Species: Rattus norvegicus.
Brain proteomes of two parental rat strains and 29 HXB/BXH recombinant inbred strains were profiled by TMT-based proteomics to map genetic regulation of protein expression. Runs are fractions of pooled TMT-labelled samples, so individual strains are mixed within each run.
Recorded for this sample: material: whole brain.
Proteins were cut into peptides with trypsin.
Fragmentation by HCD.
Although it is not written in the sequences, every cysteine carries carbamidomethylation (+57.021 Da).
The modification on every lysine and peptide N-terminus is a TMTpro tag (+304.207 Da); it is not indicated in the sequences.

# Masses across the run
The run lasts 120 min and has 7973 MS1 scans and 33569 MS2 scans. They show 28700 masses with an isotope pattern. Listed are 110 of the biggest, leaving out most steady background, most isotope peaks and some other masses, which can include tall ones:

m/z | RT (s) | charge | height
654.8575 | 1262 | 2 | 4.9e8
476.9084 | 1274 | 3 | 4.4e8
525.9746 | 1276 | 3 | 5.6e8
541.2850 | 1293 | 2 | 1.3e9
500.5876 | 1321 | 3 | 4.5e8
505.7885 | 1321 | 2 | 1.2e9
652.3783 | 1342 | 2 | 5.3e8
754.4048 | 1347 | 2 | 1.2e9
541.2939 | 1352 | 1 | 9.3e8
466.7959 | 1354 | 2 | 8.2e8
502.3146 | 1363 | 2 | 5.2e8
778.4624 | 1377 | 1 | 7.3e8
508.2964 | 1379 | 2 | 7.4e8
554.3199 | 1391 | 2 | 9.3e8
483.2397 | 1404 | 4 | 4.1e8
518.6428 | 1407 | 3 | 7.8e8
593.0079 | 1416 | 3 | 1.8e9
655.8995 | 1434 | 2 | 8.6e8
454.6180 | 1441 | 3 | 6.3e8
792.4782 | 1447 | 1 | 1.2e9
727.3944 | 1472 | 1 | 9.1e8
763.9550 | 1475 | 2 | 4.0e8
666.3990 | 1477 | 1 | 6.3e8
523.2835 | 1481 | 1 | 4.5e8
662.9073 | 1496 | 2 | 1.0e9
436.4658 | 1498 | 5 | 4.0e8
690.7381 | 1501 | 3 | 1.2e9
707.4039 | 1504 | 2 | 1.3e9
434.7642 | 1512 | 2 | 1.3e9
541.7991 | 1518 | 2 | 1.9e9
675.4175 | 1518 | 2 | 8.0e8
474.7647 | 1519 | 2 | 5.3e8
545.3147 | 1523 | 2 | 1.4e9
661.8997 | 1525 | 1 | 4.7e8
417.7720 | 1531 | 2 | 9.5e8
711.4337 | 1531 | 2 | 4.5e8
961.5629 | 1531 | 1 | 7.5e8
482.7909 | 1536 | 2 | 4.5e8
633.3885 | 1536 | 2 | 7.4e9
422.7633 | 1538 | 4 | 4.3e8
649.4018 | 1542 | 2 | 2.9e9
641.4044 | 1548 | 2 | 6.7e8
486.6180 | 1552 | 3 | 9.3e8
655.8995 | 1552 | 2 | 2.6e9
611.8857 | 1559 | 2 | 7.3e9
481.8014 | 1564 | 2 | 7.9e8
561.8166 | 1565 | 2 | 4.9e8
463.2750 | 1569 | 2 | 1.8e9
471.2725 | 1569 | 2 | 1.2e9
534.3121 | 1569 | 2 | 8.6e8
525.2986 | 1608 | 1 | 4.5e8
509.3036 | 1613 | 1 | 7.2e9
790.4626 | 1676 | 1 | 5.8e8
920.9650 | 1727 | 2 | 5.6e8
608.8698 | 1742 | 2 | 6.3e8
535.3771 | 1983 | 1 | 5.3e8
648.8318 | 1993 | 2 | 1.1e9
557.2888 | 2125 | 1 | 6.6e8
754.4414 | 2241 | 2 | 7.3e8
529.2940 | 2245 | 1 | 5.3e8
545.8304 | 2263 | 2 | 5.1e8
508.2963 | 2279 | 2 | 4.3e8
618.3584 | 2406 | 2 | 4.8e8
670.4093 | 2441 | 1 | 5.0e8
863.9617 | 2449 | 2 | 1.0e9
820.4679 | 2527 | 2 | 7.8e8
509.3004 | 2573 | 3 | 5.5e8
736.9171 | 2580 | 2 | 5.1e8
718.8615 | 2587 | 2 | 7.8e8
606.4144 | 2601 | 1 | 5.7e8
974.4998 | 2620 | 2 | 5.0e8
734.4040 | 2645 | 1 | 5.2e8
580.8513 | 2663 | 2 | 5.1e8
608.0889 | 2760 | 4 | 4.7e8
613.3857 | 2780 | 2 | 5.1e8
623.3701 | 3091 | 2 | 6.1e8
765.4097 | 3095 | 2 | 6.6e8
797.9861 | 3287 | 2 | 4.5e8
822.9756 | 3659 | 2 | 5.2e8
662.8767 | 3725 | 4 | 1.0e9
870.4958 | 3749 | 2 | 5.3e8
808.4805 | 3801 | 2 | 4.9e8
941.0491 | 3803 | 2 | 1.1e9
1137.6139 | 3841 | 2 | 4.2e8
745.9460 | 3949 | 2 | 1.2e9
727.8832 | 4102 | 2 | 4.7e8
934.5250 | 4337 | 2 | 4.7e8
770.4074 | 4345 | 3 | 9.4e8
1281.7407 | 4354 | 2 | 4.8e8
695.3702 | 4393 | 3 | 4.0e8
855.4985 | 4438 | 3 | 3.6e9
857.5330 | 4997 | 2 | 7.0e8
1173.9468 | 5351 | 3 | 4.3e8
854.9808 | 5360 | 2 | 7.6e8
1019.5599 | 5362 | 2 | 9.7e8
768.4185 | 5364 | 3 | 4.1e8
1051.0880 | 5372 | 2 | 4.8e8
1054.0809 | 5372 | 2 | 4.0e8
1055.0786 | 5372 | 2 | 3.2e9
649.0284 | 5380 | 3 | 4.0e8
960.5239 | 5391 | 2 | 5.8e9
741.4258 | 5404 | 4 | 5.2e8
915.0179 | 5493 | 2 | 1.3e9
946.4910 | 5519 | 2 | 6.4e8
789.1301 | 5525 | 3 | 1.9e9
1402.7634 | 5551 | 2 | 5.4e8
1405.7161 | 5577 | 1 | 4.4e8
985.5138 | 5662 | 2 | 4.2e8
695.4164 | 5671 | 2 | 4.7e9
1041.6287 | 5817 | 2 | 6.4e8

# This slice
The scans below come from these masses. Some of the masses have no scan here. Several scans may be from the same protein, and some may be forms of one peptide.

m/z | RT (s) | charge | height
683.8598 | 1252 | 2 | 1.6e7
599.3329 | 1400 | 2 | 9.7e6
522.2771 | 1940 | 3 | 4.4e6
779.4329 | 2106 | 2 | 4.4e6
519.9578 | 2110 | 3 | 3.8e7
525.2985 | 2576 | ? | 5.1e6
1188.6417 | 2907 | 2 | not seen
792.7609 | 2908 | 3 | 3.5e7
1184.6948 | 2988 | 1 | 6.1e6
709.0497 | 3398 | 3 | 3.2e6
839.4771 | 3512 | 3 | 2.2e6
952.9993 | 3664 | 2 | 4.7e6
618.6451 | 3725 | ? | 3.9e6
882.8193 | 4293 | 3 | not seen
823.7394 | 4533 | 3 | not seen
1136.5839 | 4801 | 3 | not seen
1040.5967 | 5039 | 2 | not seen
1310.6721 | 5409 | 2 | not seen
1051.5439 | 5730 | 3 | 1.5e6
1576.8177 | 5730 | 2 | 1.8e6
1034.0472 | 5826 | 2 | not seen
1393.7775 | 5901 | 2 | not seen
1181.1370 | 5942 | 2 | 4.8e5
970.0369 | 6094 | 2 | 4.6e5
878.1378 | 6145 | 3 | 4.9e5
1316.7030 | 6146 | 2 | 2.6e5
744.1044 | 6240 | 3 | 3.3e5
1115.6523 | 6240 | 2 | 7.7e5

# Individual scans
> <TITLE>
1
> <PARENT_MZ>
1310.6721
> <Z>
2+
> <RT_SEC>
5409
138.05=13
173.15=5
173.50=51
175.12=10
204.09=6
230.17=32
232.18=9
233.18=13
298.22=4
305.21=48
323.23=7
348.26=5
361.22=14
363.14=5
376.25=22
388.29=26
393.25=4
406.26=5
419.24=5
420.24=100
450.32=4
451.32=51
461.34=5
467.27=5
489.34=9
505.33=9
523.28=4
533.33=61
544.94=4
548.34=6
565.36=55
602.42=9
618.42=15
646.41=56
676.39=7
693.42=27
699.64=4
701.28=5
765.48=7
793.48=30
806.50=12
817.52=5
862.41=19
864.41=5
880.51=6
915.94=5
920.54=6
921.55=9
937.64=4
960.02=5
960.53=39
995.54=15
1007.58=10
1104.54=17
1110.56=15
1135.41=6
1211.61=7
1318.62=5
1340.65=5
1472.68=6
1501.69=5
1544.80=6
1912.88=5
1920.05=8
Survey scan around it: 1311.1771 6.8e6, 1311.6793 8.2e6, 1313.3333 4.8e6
Likeliest peptide: DLLFSDDTECLSNLQNK (confident)
Source protein: Inhibitor of carbonic anhydrase (Inhca, A0ABK0LXQ3)
Peak assignments: 420.24 b1, 533.33 b2, 646.41 b3, 565.36 y2, 451.32 y1, 305.21 intact tag, 793.48 b4, 693.42 y3, 862.41 y12-NH3²⁺, 618.42 a3, 1110.56 b7, 995.54 b6, 806.50 y4, 1007.58 y6, 505.33 a2, 765.48 a4, 1211.61 b8, 676.39 y3-NH3, 920.54 y5, 880.51 b5, 548.34 y2-NH3, 1340.65 b9

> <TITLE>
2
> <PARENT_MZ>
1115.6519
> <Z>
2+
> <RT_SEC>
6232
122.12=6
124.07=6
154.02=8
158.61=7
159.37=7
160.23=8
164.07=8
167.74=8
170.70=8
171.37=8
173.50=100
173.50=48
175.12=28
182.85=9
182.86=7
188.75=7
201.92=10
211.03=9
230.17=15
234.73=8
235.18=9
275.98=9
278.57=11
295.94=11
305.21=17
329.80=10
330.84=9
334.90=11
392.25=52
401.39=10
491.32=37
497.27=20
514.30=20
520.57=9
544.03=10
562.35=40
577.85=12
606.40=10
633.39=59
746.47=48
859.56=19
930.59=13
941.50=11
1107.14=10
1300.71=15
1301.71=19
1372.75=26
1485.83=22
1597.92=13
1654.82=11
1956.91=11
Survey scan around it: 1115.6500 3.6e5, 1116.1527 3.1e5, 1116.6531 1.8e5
Likeliest peptide: SVAALLAGTTEAILTPLER (confident)
Source protein: Mitochondrial nicotinamide adenine dinucleotide transporter SLC25A51 (Slc25a51, Q52KK3)
Peak assignments: 633.39 b4, 392.25 b1, 746.47 b5, 562.35 b3, 491.32 b2, 175.12 y1, 514.30 y4, 497.27 y4-NH3, 1301.71 y12+i, 859.56 b6, 305.21 intact tag, 1300.71 y12, 930.59 b7, 1597.92 y15, 1107.14 parent-NH3²⁺

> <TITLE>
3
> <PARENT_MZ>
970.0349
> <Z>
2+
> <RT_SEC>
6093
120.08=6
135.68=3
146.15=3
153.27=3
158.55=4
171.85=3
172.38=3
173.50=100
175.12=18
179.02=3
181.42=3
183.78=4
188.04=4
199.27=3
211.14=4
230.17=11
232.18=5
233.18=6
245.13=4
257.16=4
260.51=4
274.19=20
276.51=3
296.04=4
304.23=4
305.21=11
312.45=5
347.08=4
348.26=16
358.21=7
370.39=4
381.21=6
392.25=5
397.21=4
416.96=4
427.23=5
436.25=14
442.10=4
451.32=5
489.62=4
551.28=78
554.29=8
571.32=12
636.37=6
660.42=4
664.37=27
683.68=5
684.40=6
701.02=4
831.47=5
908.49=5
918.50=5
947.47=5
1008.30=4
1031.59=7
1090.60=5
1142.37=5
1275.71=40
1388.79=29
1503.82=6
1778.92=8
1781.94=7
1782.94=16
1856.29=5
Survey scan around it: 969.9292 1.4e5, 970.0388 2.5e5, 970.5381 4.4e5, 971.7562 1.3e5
Likeliest peptide: MDIPFLSFLPAEVR (confident)
Source protein: NADH dehydrogenase [ubiquinone] 1 alpha subcomplex subunit 13 (Yjefn3, A0ABK0LD16)
Peak assignments: 551.28 b2, 1275.71 y11, 1388.79 y12, 664.37 b3, 274.19 y2, 175.12 y1, 436.25 b1, 571.32 y5, 305.21 intact tag, 554.29 y5-NH3, 1031.59 y9, 358.21 int IPF, 636.37 a3, 1503.82 y13, 684.40 y6, 120.08 Imm-F, 1090.60 b7-H2O, 918.50 y8, 908.49 b5, 831.47 y7, 245.13 int PF, 257.16 y2-NH3, 397.21 int PAEV, 211.14 int IP

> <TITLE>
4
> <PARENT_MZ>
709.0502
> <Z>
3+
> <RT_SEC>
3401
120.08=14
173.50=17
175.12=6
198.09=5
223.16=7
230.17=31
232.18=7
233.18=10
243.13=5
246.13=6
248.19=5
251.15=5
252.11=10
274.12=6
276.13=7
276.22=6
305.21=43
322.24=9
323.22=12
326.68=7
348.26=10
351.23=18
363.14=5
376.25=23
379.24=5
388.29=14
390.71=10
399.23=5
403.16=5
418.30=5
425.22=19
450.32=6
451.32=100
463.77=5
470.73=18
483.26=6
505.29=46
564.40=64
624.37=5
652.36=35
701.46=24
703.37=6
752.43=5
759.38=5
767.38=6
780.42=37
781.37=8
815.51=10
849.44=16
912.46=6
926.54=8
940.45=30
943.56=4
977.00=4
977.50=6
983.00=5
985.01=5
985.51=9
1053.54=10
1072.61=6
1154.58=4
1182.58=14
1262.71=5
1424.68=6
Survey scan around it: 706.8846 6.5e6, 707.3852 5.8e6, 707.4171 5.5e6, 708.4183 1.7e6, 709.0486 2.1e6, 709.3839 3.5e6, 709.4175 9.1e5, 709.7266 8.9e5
Likeliest peptide: AEFQCLEQNHLK (confident)
Source protein: RB1-inducible coiled-coil protein 1 (Rb1cc1, D3ZHK4)
Peak assignments: 451.32 y1, 564.40 y2, 505.29 b2, 305.21 intact tag, 780.42 b4, 652.36 b3, 940.45 b5, 701.46 y3, 376.25 b1, 351.23 y3²⁺, 1182.58 b7, 120.08 Imm-F, 1053.54 b6, 252.11 int NH, 815.51 y4, 348.26 a1, 926.54 y5-NH3, 781.37 b10²⁺, 276.13 int FQ, 223.16 int HL-CO, 912.46 a5, 1072.61 y6, 1424.68 b9, 246.13 int CL-CO, 703.37 parent-NH3³⁺, 274.12 int CL, 463.77 y5-NH3²⁺, 243.13 int LE, 624.37 a3, 251.15 int HL, 752.43 a4, 403.16 int CLE, 1154.58 a7, 943.56 y5

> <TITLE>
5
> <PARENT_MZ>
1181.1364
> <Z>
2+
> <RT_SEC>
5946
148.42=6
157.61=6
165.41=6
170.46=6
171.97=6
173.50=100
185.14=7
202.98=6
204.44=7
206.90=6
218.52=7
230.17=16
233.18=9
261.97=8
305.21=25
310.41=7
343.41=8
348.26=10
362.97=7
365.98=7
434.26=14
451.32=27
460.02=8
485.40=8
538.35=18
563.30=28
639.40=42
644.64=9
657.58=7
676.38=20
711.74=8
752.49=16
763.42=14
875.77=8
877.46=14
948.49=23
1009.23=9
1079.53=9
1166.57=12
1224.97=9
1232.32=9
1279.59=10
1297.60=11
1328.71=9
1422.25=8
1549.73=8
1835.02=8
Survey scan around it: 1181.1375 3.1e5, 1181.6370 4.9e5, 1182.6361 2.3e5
Likeliest peptide: EELSNAMSMIQAITSK (confident)
Source protein: Rho guanine nucleotide exchange factor 33 (Arhgef33, A0ABK0L5X8)
Peak assignments: 639.40 y3, 563.30 b2, 451.32 y1, 305.21 intact tag, 948.49 b6, 676.38 b3, 538.35 y2, 752.49 y4, 434.26 b1, 763.42 b4, 877.46 b5, 1166.57 b8, 1297.60 b9, 1279.59 b9-H2O, 1079.53 b7

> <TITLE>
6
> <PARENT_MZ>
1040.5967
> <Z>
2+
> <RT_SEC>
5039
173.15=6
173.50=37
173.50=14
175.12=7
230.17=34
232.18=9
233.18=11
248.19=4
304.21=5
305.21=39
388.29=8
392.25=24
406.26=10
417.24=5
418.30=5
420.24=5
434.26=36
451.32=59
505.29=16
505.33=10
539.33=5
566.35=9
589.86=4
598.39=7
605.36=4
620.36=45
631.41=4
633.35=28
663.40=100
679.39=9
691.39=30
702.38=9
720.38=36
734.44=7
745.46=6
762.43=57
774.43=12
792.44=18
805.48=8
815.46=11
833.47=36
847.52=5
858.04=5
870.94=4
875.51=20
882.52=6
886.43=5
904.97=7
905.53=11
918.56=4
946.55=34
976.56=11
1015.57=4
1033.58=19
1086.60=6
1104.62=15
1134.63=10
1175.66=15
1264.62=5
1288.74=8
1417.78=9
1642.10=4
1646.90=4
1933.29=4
Likeliest peptide: EAQSLISAAIEPDK (confident)
Source protein: Serine and arginine rich splicing factor 11 (Srsf11, A0ABK0LAC0)
Peak assignments: 663.40 y3, 451.32 y1, 305.21 intact tag, 434.26 b1, 720.38 b4, 833.47 b5, 946.55 b6, 633.35 b3, 1033.58 b7, 792.44 y4, 505.29 b2, 1175.66 b9, 1104.62 b8, 774.43 y4-H2O, 815.46 b5-H2O, 976.56 y6, 905.53 y5, 1134.63 y8, 406.26 a1, 566.35 y2, 702.38 b4-H2O, 1417.78 b11, 805.48 a5, 1288.74 b10, 1086.60 b8-H2O, 918.56 a6, 1015.57 b7-H2O, 605.36 a3

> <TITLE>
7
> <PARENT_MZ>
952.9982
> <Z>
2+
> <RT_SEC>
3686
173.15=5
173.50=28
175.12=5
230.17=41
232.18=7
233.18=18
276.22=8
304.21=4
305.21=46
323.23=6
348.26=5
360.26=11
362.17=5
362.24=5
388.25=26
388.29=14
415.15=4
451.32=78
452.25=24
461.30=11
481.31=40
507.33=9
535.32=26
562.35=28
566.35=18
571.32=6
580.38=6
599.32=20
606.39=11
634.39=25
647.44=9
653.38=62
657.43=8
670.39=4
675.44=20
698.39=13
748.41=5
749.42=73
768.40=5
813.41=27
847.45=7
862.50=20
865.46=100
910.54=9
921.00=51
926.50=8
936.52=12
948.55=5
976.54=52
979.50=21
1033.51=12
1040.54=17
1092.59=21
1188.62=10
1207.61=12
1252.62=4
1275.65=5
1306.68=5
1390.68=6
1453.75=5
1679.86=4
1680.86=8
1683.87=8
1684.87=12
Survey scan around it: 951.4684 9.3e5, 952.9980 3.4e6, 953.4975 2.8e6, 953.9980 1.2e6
Likeliest peptide: M(ox)FVDLNPDSDK (confident)
Source protein: Guanine nucleotide-binding protein subunit alpha-11 (Gna11, Q9JID2) (or a close relative)
Peak assignments: 865.46 y5, 451.32 y1, 749.42 b4-CH4SO, 653.38 y3, 976.54 b6-CH4SO, 921.00 parent-CH4SO²⁺, 305.21 intact tag, 813.41 b4, 535.32 b2-CH4SO, 634.39 b3-CH4SO, 452.25 b1, 979.50 y6, 1092.59 y7, 862.50 b5-CH4SO, 599.32 b2, 566.35 y2, 1040.54 b6, 698.39 b3, 1207.61 y8, 1188.62 b8-CH4SO, 926.50 b5, 847.45 y5-H2O, 571.32 a2, 1390.68 b10-CH4SO, 768.40 y4, 1306.68 y9, 1275.65 b9-CH4SO, 1453.75 y10, 362.17 int FVD, 670.39 a3, 1252.62 b8, 415.15 int PDSD

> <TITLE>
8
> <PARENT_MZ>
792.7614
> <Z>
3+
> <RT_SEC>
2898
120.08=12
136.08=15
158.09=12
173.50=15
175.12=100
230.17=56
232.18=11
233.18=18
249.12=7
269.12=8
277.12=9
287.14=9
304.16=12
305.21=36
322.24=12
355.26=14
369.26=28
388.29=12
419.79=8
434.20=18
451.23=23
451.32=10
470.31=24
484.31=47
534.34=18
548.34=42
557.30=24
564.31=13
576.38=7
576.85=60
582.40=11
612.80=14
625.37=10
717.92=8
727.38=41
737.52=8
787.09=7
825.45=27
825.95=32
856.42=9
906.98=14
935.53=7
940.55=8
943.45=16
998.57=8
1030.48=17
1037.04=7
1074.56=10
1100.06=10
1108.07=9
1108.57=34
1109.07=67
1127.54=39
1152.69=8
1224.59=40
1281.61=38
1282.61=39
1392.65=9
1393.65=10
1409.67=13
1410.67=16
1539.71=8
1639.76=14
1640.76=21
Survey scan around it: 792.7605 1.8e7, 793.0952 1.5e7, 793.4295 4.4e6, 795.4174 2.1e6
Likeliest peptide: KTEQGPPSSEYIFER (confident)
Source protein: Ornithine aminotransferase, mitochondrial (Oat, P04182)
Peak assignments: 175.12 y1, 576.85 b5²⁺, 484.31 b3²⁺, 548.34 b4²⁺, 727.38 y5, 1224.59 y10, 1127.54 y9, 1282.61 y11+i, 1281.61 y11, 305.21 intact tag, 825.95 b10²⁺+i, 369.26 b1²⁺, 825.45 b10²⁺, 451.23 y3, 1640.76 y14+i, 434.20 y3-NH3, 1030.48 y8, 1410.67 y12+i, 943.45 y7, 136.08 Imm-Y, 906.98 b11²⁺, 1639.76 y14, 612.80 y10²⁺, 1409.67 y12, 564.31 y4, 120.08 Imm-F, 158.09 y1-NH3, 304.16 y2, 625.37 b6²⁺, 1393.65 y12-NH3+i, 287.14 y2-NH3, 1392.65 y12-NH3, 856.42 y6, 277.12 int FE, 419.79 b2²⁺, 737.52 b1, 1152.69 b5, 249.12 int FE-CO, 787.09 parent-NH3³⁺

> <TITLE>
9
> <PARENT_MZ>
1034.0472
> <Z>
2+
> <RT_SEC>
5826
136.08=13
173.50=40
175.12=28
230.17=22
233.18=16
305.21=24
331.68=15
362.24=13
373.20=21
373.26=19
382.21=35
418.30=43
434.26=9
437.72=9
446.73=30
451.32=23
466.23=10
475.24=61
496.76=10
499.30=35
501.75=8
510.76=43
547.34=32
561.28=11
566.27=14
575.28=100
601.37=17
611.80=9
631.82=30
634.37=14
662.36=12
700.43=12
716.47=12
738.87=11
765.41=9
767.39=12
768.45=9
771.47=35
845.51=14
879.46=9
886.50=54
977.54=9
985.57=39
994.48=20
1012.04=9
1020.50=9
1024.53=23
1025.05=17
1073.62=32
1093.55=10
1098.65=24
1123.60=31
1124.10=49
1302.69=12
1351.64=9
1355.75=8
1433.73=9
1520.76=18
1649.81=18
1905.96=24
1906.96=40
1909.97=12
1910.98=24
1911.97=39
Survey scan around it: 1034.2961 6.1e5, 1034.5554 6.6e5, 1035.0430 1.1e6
Likeliest peptide: LESMNDVEELTTLLR (confident)
Source protein: RCG35999, isoform CRA_b (Smtn, A6IKC2)
Peak assignments: 418.30 b1, 1073.62 y9, 547.34 b2, 175.12 y1, 305.21 intact tag, 994.48 b6, 1649.81 y14, 1520.76 y13, 1025.05 parent-H2O²⁺, 845.51 y7, 634.37 b3, 716.47 y6, 1302.69 y11, 1093.55 b7, 1433.73 y12, 765.41 b4, 879.46 b5, 1351.64 b9

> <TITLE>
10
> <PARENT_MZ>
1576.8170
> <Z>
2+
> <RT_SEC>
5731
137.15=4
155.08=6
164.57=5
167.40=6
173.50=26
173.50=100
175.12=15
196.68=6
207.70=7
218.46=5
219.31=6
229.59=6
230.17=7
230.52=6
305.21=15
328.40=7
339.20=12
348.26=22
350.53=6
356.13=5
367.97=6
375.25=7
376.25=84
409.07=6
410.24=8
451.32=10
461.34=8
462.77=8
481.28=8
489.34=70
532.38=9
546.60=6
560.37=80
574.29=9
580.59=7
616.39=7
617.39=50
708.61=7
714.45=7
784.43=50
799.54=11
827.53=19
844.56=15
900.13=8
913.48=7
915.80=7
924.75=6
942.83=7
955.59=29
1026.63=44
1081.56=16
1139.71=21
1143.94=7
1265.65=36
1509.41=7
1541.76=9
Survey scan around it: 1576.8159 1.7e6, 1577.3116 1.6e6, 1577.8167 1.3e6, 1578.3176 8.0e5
Likeliest peptide: ALAGPLQAIPEMDFEPSPAEPLGNVER (confident)
Source protein: Rho guanine nucleotide exchange factor 33 (Arhgef33, A0ABK0L5X8)
Peak assignments: 376.25 b1, 560.37 b3, 489.34 b2, 617.39 b4, 784.43 y7, 1026.63 b8, 1265.65 y12, 955.59 b7, 348.26 a1, 1139.71 b9, 827.53 b6, 1081.56 y10, 305.21 intact tag, 175.12 y1, 339.20 int PLQ, 799.54 a6, 574.29 y5, 1541.76 y14, 532.38 a3, 461.34 a2, 410.24 int PLQA, 481.28 int PLGNV, 714.45 b5, 913.48 y8, 155.08 int GP

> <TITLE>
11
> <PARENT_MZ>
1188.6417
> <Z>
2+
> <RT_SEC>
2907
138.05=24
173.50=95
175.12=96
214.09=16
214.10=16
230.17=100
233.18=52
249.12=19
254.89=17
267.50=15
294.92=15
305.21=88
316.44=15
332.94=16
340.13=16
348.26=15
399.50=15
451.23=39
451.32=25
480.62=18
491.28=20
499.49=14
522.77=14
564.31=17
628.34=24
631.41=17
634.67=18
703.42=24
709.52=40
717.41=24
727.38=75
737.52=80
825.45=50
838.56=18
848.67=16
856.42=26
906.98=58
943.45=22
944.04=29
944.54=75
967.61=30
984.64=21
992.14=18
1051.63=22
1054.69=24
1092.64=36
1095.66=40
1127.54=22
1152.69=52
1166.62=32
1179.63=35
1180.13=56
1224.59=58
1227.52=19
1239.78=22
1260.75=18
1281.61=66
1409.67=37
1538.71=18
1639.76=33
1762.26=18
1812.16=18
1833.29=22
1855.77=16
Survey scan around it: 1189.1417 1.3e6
Same neutral mass as scan 8, at another charge and at about the same time. The peaks in common include scan 8's y5, y6, y7, y9, y10, y11, y12 and y14.
Likeliest peptide: KTEQGPPSSEYIFER (confident)
Source protein: Ornithine aminotransferase, mitochondrial (Oat, P04182)
Peak assignments: 175.12 y1, 305.21 intact tag, 737.52 b1, 727.38 y5, 1281.61 y11, 1224.59 y10, 906.98 b11²⁺, 1180.13 parent-NH3²⁺, 1152.69 b5, 825.45 b10²⁺, 709.52 a1, 1095.66 b4, 451.23 y3, 1409.67 y12, 1179.63 parent-H2O²⁺, 1639.76 y14, 967.61 b3, 856.42 y6, 717.41 b8²⁺, 943.45 y7, 1127.54 y9, 838.56 b2, 1538.71 y13, 564.31 y4

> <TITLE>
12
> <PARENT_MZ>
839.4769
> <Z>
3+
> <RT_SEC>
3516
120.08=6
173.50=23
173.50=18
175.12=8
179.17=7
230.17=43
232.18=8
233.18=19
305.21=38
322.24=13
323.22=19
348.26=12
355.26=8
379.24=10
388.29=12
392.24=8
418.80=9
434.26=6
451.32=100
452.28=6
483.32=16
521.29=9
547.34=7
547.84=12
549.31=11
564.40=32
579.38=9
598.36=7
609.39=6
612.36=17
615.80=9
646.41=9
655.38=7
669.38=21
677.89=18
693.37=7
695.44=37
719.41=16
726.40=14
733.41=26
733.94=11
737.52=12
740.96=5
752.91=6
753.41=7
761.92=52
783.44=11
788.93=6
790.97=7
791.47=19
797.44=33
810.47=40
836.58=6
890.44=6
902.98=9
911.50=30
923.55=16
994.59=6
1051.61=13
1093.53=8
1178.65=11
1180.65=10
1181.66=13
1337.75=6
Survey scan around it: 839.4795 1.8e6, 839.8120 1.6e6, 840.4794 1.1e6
Likeliest peptide: KVEEENQGAIDMIK (confident)
Source protein: Sperm antigen with calponin homology and coiled-coil domains 1 (Specc1, A0A0G2K5D7)
Peak assignments: 451.32 y1, 761.92 b8²⁺, 810.47 y4, 305.21 intact tag, 695.44 y3, 797.44 b9²⁺, 564.40 y2, 911.50 b11²⁺, 733.41 b7²⁺, 669.38 b6²⁺, 612.36 b5²⁺, 923.55 y5, 483.32 b3²⁺, 1051.61 y7, 547.84 b4²⁺, 737.52 b1, 418.80 b2²⁺, 902.98 b11-NH3²⁺, 753.41 b8-NH3²⁺, 1337.75 b6, 836.58 b2, 752.91 b8-H2O²⁺, 788.93 b9-NH3²⁺, 994.59 y6

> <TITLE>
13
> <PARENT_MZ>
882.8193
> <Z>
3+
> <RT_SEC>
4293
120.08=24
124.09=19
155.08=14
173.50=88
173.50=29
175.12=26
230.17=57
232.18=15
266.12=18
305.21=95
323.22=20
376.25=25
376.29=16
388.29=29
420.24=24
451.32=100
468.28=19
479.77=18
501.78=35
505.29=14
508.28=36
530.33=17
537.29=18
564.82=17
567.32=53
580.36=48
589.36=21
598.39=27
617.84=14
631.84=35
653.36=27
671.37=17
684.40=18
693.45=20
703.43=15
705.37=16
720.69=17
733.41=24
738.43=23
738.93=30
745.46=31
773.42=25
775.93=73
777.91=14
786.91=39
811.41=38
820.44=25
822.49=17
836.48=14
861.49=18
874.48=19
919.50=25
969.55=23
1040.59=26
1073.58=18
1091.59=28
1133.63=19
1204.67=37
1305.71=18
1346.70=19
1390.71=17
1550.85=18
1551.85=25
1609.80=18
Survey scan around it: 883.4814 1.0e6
Likeliest peptide: AELDSVTALHHQAFEIEK (confident)
Source protein: RB1-inducible coiled-coil protein 1 (Rb1cc1, D3ZHK4)
Peak assignments: 451.32 y1, 305.21 intact tag, 580.36 y2, 1204.67 b9, 1091.59 b8, 653.36 y8²⁺, 1040.59 y6, 820.44 b5, 376.25 b1, 919.50 b6, 120.08 Imm-F, 733.41 b4, 969.55 y5, 693.45 y3, 1073.58 b8-H2O, 1305.71 y8, 822.49 y4, 671.37 b10²⁺, 505.29 b2

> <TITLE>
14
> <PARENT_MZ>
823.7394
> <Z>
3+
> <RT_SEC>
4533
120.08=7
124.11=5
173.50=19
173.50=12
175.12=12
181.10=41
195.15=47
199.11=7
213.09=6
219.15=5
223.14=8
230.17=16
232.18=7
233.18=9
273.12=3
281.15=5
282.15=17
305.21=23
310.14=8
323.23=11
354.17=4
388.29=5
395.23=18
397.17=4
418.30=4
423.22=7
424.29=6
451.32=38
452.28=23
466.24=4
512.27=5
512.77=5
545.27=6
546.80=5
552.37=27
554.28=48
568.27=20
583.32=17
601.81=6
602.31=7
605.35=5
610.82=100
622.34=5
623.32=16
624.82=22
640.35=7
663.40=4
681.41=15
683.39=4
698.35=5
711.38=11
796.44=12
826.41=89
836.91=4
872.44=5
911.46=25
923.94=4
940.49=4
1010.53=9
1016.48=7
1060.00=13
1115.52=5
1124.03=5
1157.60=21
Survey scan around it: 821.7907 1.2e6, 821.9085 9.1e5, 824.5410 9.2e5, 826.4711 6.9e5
Likeliest peptide: FMQDPM(ox)EIFVDDETK (fairly confident)
Source protein: Spliceosome RNA helicase Ddx39b (Ddx39b, Q63413)
Peak assignments: 826.41 b4, 451.32 y1, 552.37 y2, 911.46 y5, 452.28 b1, 305.21 intact tag, 1157.60 y7, 583.32 b2, 681.41 y3, 796.44 y4, 711.38 b3, 1010.53 y6, 120.08 Imm-F, 424.29 a1, 683.39 a3, 663.40 y3-H2O

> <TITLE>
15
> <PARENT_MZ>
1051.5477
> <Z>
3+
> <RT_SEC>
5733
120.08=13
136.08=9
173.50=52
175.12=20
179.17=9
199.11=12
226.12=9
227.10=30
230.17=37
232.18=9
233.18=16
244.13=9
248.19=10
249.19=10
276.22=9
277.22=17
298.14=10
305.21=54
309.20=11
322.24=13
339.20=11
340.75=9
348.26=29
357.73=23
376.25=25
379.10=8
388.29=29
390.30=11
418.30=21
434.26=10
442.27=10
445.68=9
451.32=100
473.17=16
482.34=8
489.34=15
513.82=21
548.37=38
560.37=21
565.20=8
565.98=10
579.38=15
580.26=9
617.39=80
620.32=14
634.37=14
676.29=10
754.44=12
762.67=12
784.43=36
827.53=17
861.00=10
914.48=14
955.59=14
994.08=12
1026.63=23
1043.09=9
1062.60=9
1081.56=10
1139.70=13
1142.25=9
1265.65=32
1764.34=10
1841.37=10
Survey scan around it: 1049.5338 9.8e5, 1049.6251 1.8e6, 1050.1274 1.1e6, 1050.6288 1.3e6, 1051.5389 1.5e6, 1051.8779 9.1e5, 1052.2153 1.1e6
The same neutral mass as scan 10, in a different charge state and at about the same time. The peaks in common include that scan's b6, b7, b8, b9, y1, y7, y10 and y12.
Likeliest peptide: ALAGPLQAIPEMDFEPSPAEPLGNVER (fairly confident)
Source protein: Rho guanine nucleotide exchange factor 33 (Arhgef33, A0ABK0L5X8)
Peak assignments: 617.39 b4, 305.21 intact tag, 784.43 y7, 1265.65 y12, 348.26 a1, 376.25 b1, 1026.63 b8, 560.37 b3, 175.12 y1, 827.53 b6, 473.17 int PEMD, 489.34 b2, 955.59 b7, 1139.70 b9, 120.08 Imm-F, 339.20 int PLQ, 1081.56 y10, 298.14 int PAE, 226.12 int AGP

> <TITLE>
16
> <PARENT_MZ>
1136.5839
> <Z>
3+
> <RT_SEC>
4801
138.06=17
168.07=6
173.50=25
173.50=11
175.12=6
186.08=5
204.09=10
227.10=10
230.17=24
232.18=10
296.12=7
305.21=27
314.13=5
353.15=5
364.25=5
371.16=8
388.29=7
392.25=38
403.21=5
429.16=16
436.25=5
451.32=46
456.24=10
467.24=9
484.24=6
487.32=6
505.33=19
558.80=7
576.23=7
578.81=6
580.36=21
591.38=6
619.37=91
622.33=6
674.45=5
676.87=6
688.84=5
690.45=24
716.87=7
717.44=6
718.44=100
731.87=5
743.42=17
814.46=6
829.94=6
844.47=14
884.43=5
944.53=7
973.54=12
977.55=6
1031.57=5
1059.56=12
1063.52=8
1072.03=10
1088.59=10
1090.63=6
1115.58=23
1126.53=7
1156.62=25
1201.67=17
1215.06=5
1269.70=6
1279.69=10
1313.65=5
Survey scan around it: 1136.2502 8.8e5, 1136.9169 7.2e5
Likeliest peptide: SINVPESGLPSEDFTNM(ox)LPSQTYEK (fairly confident)
Source protein: Rho guanine nucleotide exchange factor 33 (Arhgef33, A0ABK0L5X8)
Peak assignments: 718.44 b4, 619.37 b3, 451.32 y1, 392.25 b1, 305.21 intact tag, 1156.62 y7, 690.45 a4, 580.36 y2, 505.33 b2, 1201.67 b9, 743.42 y3, 429.16 int PSED, 844.47 y4, 1059.56 y6, 1088.59 b8, 227.10 int PE, 371.16 int PESG, 576.23 int PSEDF, 296.12 int PES-H2O, 944.53 b6, 487.32 b2-H2O, 1269.70 y8, 578.81 y7²⁺, 484.24 int PESGL, 591.38 a3, 314.13 int PES, 364.25 a1, 1031.57 b7

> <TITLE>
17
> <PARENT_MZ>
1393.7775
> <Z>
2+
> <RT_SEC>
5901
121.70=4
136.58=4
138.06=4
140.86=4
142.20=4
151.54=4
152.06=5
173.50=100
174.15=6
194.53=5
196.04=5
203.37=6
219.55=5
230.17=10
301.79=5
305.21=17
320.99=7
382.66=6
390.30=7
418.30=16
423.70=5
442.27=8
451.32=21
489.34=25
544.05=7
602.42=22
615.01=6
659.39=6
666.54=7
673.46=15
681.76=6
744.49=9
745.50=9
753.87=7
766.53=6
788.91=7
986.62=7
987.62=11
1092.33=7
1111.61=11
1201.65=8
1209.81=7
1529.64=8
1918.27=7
Likeliest peptide: IAIAALEVLEEEHLAENADK (fairly confident)
Source protein: Ornithine aminotransferase, mitochondrial (Oat, P04182)
Peak assignments: 489.34 b2, 602.42 b3, 451.32 y1, 305.21 intact tag, 418.30 b1, 673.46 b4, 744.49 b5, 1201.65 y8, 390.30 a1, 986.62 b7

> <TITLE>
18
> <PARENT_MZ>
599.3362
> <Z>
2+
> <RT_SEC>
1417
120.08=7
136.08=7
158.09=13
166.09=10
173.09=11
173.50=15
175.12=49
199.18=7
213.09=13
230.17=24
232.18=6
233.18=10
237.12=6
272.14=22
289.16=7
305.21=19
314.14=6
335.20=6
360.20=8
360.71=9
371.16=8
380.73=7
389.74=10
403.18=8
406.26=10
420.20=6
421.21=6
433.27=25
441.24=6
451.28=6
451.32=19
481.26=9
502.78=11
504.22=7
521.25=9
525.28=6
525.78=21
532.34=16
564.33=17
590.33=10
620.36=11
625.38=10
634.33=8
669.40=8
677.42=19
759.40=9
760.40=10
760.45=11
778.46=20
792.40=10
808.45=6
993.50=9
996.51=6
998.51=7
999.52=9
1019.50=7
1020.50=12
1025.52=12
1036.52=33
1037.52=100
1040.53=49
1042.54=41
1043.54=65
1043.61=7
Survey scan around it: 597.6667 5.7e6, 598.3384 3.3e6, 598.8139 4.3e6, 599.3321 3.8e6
Likeliest peptide: TGTLTMNR (fairly confident)
Source protein: Plasma membrane calcium-transporting ATPase 1 (Atp2b1, P11505) (or a close relative)
Peak assignments: 175.12 y1, 272.14 y2-NH3, 778.46 b5, 677.42 b4, 305.21 intact tag, 564.33 b3, 158.09 y1-NH3, 760.45 b5-H2O, 590.33 parent-H2O²⁺, 792.40 y7, 406.26 b1, 521.25 y4, 634.33 y5, 403.18 y3-NH3, 289.16 y2, 504.22 y4-NH3, 420.20 y3

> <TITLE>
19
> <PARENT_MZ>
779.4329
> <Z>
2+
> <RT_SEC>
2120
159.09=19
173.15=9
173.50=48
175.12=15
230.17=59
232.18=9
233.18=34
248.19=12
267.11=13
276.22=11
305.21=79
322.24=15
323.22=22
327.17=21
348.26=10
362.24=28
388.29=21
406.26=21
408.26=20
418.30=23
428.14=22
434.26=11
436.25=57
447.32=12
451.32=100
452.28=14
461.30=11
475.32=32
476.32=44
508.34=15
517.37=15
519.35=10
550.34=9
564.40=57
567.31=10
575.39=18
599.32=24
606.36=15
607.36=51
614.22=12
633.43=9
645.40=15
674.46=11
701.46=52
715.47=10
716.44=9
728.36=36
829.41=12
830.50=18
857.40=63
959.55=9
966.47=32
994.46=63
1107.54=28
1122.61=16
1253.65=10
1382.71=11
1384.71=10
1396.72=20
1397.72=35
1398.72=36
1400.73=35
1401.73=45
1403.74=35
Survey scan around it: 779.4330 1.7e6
Likeliest peptide: MYEEHLK (confident)
Source protein: Enhancer of rudimentary homolog (Erh, A0A8I6GLN9)
Peak assignments: 451.32 y1, 305.21 intact tag, 857.40 b4, 994.46 b5, 436.25 b1, 564.40 y2, 701.46 y3, 728.36 b3, 966.47 a5, 1107.54 b6, 599.32 b2, 408.26 a1, 830.50 y4, 1122.61 y6, 829.41 a4, 959.55 y5

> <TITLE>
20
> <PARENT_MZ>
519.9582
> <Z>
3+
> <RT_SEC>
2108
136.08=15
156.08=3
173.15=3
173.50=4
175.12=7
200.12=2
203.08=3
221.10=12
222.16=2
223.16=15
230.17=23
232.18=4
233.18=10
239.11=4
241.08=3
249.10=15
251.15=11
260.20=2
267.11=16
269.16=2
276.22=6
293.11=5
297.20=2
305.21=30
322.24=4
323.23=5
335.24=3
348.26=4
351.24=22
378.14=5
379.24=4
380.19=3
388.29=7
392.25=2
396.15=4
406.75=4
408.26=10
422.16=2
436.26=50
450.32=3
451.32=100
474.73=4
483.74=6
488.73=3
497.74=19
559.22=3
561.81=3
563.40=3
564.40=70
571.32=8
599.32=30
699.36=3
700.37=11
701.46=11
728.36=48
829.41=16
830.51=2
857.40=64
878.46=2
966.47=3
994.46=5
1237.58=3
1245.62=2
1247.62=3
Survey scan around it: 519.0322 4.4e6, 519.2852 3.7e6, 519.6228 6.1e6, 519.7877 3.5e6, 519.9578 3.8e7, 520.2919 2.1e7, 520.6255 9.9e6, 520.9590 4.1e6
The same neutral mass as scan 19, in a different charge state and at about the same time. The peaks in common include scan 19's b2, b3, b4, b5, y1, y2, y3 and y4.
Likeliest peptide: MYEEHLK (confident)
Source protein: Enhancer of rudimentary homolog (Erh, A0A8I6GLN9)
Peak assignments: 451.32 y1, 564.40 y2, 857.40 b4, 436.26 b1, 728.36 b3, 305.21 intact tag, 599.32 b2, 351.24 y3²⁺, 497.74 b5²⁺, 829.41 a4, 267.11 int EH, 249.10 int EH-H2O, 223.16 int HL-CO, 136.08 Imm-Y, 251.15 int HL, 700.37 a3, 701.46 y3, 408.26 a1, 571.32 a2, 293.11 int YE, 994.46 b5, 378.14 int EEH-H2O, 239.11 int EH-CO, 396.15 int EEH, 406.75 y4-H2O²⁺, 488.73 b5-H2O²⁺, 380.19 int EHL, 561.81 y6²⁺, 559.22 int YEEH, 966.47 a5, 422.16 int YEE, 830.51 y4

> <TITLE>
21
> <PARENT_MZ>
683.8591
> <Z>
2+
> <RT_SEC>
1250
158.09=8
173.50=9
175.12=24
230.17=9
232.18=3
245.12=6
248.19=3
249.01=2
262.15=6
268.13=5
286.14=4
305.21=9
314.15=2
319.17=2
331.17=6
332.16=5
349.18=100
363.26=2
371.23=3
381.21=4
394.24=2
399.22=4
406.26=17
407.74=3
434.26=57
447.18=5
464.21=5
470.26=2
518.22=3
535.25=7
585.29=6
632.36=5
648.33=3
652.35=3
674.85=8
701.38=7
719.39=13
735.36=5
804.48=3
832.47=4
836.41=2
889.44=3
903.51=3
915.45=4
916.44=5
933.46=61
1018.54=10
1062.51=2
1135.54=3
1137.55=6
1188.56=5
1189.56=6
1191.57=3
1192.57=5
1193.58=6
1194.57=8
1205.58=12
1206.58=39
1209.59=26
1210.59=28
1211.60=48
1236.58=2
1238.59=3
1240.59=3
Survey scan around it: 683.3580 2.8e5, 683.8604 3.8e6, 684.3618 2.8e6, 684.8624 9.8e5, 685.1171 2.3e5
Likeliest peptide: EPTSIADSSR (confident)
Source protein: Palmitoyltransferase ZDHHC5 (Zdhhc5, Q2THW7)
Peak assignments: 349.18 y3, 933.46 y9, 434.26 b1, 175.12 y1, 406.26 a1, 719.39 b4, 1018.54 b7, 305.21 intact tag, 674.85 parent-H2O²⁺, 158.09 y1-NH3, 701.38 b4-H2O, 535.25 y5, 331.17 y3-H2O, 245.12 y2-NH3, 585.29 int PTSIAD, 262.15 y2, 464.21 y4, 268.13 y5²⁺, 916.44 y9-NH3, 447.18 y4-NH3, 632.36 b3, 332.16 y3-NH3, 735.36 y7, 915.45 y9-H2O, 832.47 b5, 286.14 int PTS, 399.22 int PTSI, 648.33 y6, 903.51 b6, 804.48 a5, 518.22 y5-NH3, 470.26 int PTSIA, 836.41 y8

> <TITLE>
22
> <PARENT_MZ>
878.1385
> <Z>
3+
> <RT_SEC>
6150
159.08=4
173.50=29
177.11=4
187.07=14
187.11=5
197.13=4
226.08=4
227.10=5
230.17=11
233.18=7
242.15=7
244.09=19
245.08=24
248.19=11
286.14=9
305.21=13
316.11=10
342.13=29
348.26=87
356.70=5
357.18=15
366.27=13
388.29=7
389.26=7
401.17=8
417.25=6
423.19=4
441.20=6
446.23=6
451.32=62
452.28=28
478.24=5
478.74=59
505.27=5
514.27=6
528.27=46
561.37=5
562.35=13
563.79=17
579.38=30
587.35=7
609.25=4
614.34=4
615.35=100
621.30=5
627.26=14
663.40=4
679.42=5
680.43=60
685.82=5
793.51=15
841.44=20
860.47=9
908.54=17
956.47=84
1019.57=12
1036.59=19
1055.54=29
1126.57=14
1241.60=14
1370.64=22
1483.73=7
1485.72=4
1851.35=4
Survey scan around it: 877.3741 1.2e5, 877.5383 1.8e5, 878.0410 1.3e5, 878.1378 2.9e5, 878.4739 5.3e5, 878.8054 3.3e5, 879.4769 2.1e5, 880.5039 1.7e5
Likeliest peptide: FYPEDVADELIQDITQK (confident)
Source protein: Ezrin (Ezr, P31977)
Peak assignments: 615.35 b2, 956.47 b5, 451.32 y1, 680.43 y3, 579.38 y2, 1055.54 b6, 342.13 int PED, 452.28 b1, 245.08 int ED, 1370.64 b9, 841.44 b4, 244.09 int QD, 1036.59 y6, 908.54 y5, 357.18 int IQD, 793.51 y4, 627.26 int PEDVAD, 1126.57 b7, 187.07 int AD, 1241.60 b8, 305.21 intact tag, 562.35 y2-NH3, 1019.57 y6-NH3, 316.11 int ADE, 286.14 int DVA, 401.17 int DVAD, 587.35 a2, 242.15 int IQ, 1483.73 b10, 441.20 int PEDV, 227.10 int PE, 561.37 y2-H2O, 663.40 y3-NH3, 159.08 int AD-CO

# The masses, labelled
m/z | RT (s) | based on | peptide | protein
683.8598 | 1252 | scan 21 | EPTSIADSSR | Zdhhc5
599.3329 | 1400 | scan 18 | TGTLTMNR | Atp2b1 (or a close relative)
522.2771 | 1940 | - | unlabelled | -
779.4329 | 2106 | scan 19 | MYEEHLK | Erh
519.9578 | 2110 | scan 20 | MYEEHLK | Erh
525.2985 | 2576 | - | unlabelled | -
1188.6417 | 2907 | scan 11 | KTEQGPPSSEYIFER | Oat
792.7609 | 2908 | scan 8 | KTEQGPPSSEYIFER | Oat
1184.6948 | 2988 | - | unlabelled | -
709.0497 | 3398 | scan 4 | AEFQCLEQNHLK | Rb1cc1
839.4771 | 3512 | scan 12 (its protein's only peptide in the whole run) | KVEEENQGAIDMIK | Specc1 (rests on one peptide)
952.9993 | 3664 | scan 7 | M(ox)FVDLNPDSDK | Gna11 (or a close relative)
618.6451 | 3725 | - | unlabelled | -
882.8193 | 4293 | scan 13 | AELDSVTALHHQAFEIEK | Rb1cc1
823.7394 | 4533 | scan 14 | FMQDPM(ox)EIFVDDETK | Ddx39b
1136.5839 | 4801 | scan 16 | SINVPESGLPSEDFTNM(ox)LPSQTYEK | Arhgef33
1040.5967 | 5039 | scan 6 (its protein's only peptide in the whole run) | EAQSLISAAIEPDK | Srsf11 (rests on one peptide)
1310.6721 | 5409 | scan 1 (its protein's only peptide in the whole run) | DLLFSDDTECLSNLQNK | Inhca (rests on one peptide)
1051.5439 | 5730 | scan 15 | ALAGPLQAIPEMDFEPSPAEPLGNVER | Arhgef33
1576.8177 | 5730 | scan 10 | ALAGPLQAIPEMDFEPSPAEPLGNVER | Arhgef33
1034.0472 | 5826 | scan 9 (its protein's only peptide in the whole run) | LESMNDVEELTTLLR | Smtn (rests on one peptide)
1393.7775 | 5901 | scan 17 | IAIAALEVLEEEHLAENADK | Oat
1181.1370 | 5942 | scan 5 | EELSNAMSMIQAITSK | Arhgef33
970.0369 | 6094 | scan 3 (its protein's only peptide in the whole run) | MDIPFLSFLPAEVR | Yjefn3 (rests on one peptide)
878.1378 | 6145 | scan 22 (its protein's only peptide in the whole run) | FYPEDVADELIQDITQK | Ezr (rests on one peptide)
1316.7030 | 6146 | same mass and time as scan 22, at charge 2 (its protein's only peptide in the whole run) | FYPEDVADELIQDITQK | Ezr (rests on one peptide)
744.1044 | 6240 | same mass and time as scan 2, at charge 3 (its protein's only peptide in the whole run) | SVAALLAGTTEAILTPLER | Slc25a51 (rests on one peptide)
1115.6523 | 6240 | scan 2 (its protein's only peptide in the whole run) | SVAALLAGTTEAILTPLER | Slc25a51 (rests on one peptide)

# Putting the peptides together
- Scans 4 and 13: 2 peptides of RB1-inducible coiled-coil protein 1 (Rb1cc1, D3ZHK4). These scans cover residues 974-985 and 1149-1166 of its 1588 residues.
- Scans 5, 10, 15 and 16: 3 peptides of Rho guanine nucleotide exchange factor 33 (Arhgef33, A0ABK0L5X8). These scans cover residues 81-96, 150-174 and 577-603 of its 874 residues.
- Scans 8, 11 and 17: 2 peptides of Ornithine aminotransferase, mitochondrial (Oat, P04182). These scans cover residues 32-46 and 332-351 of its 439 residues.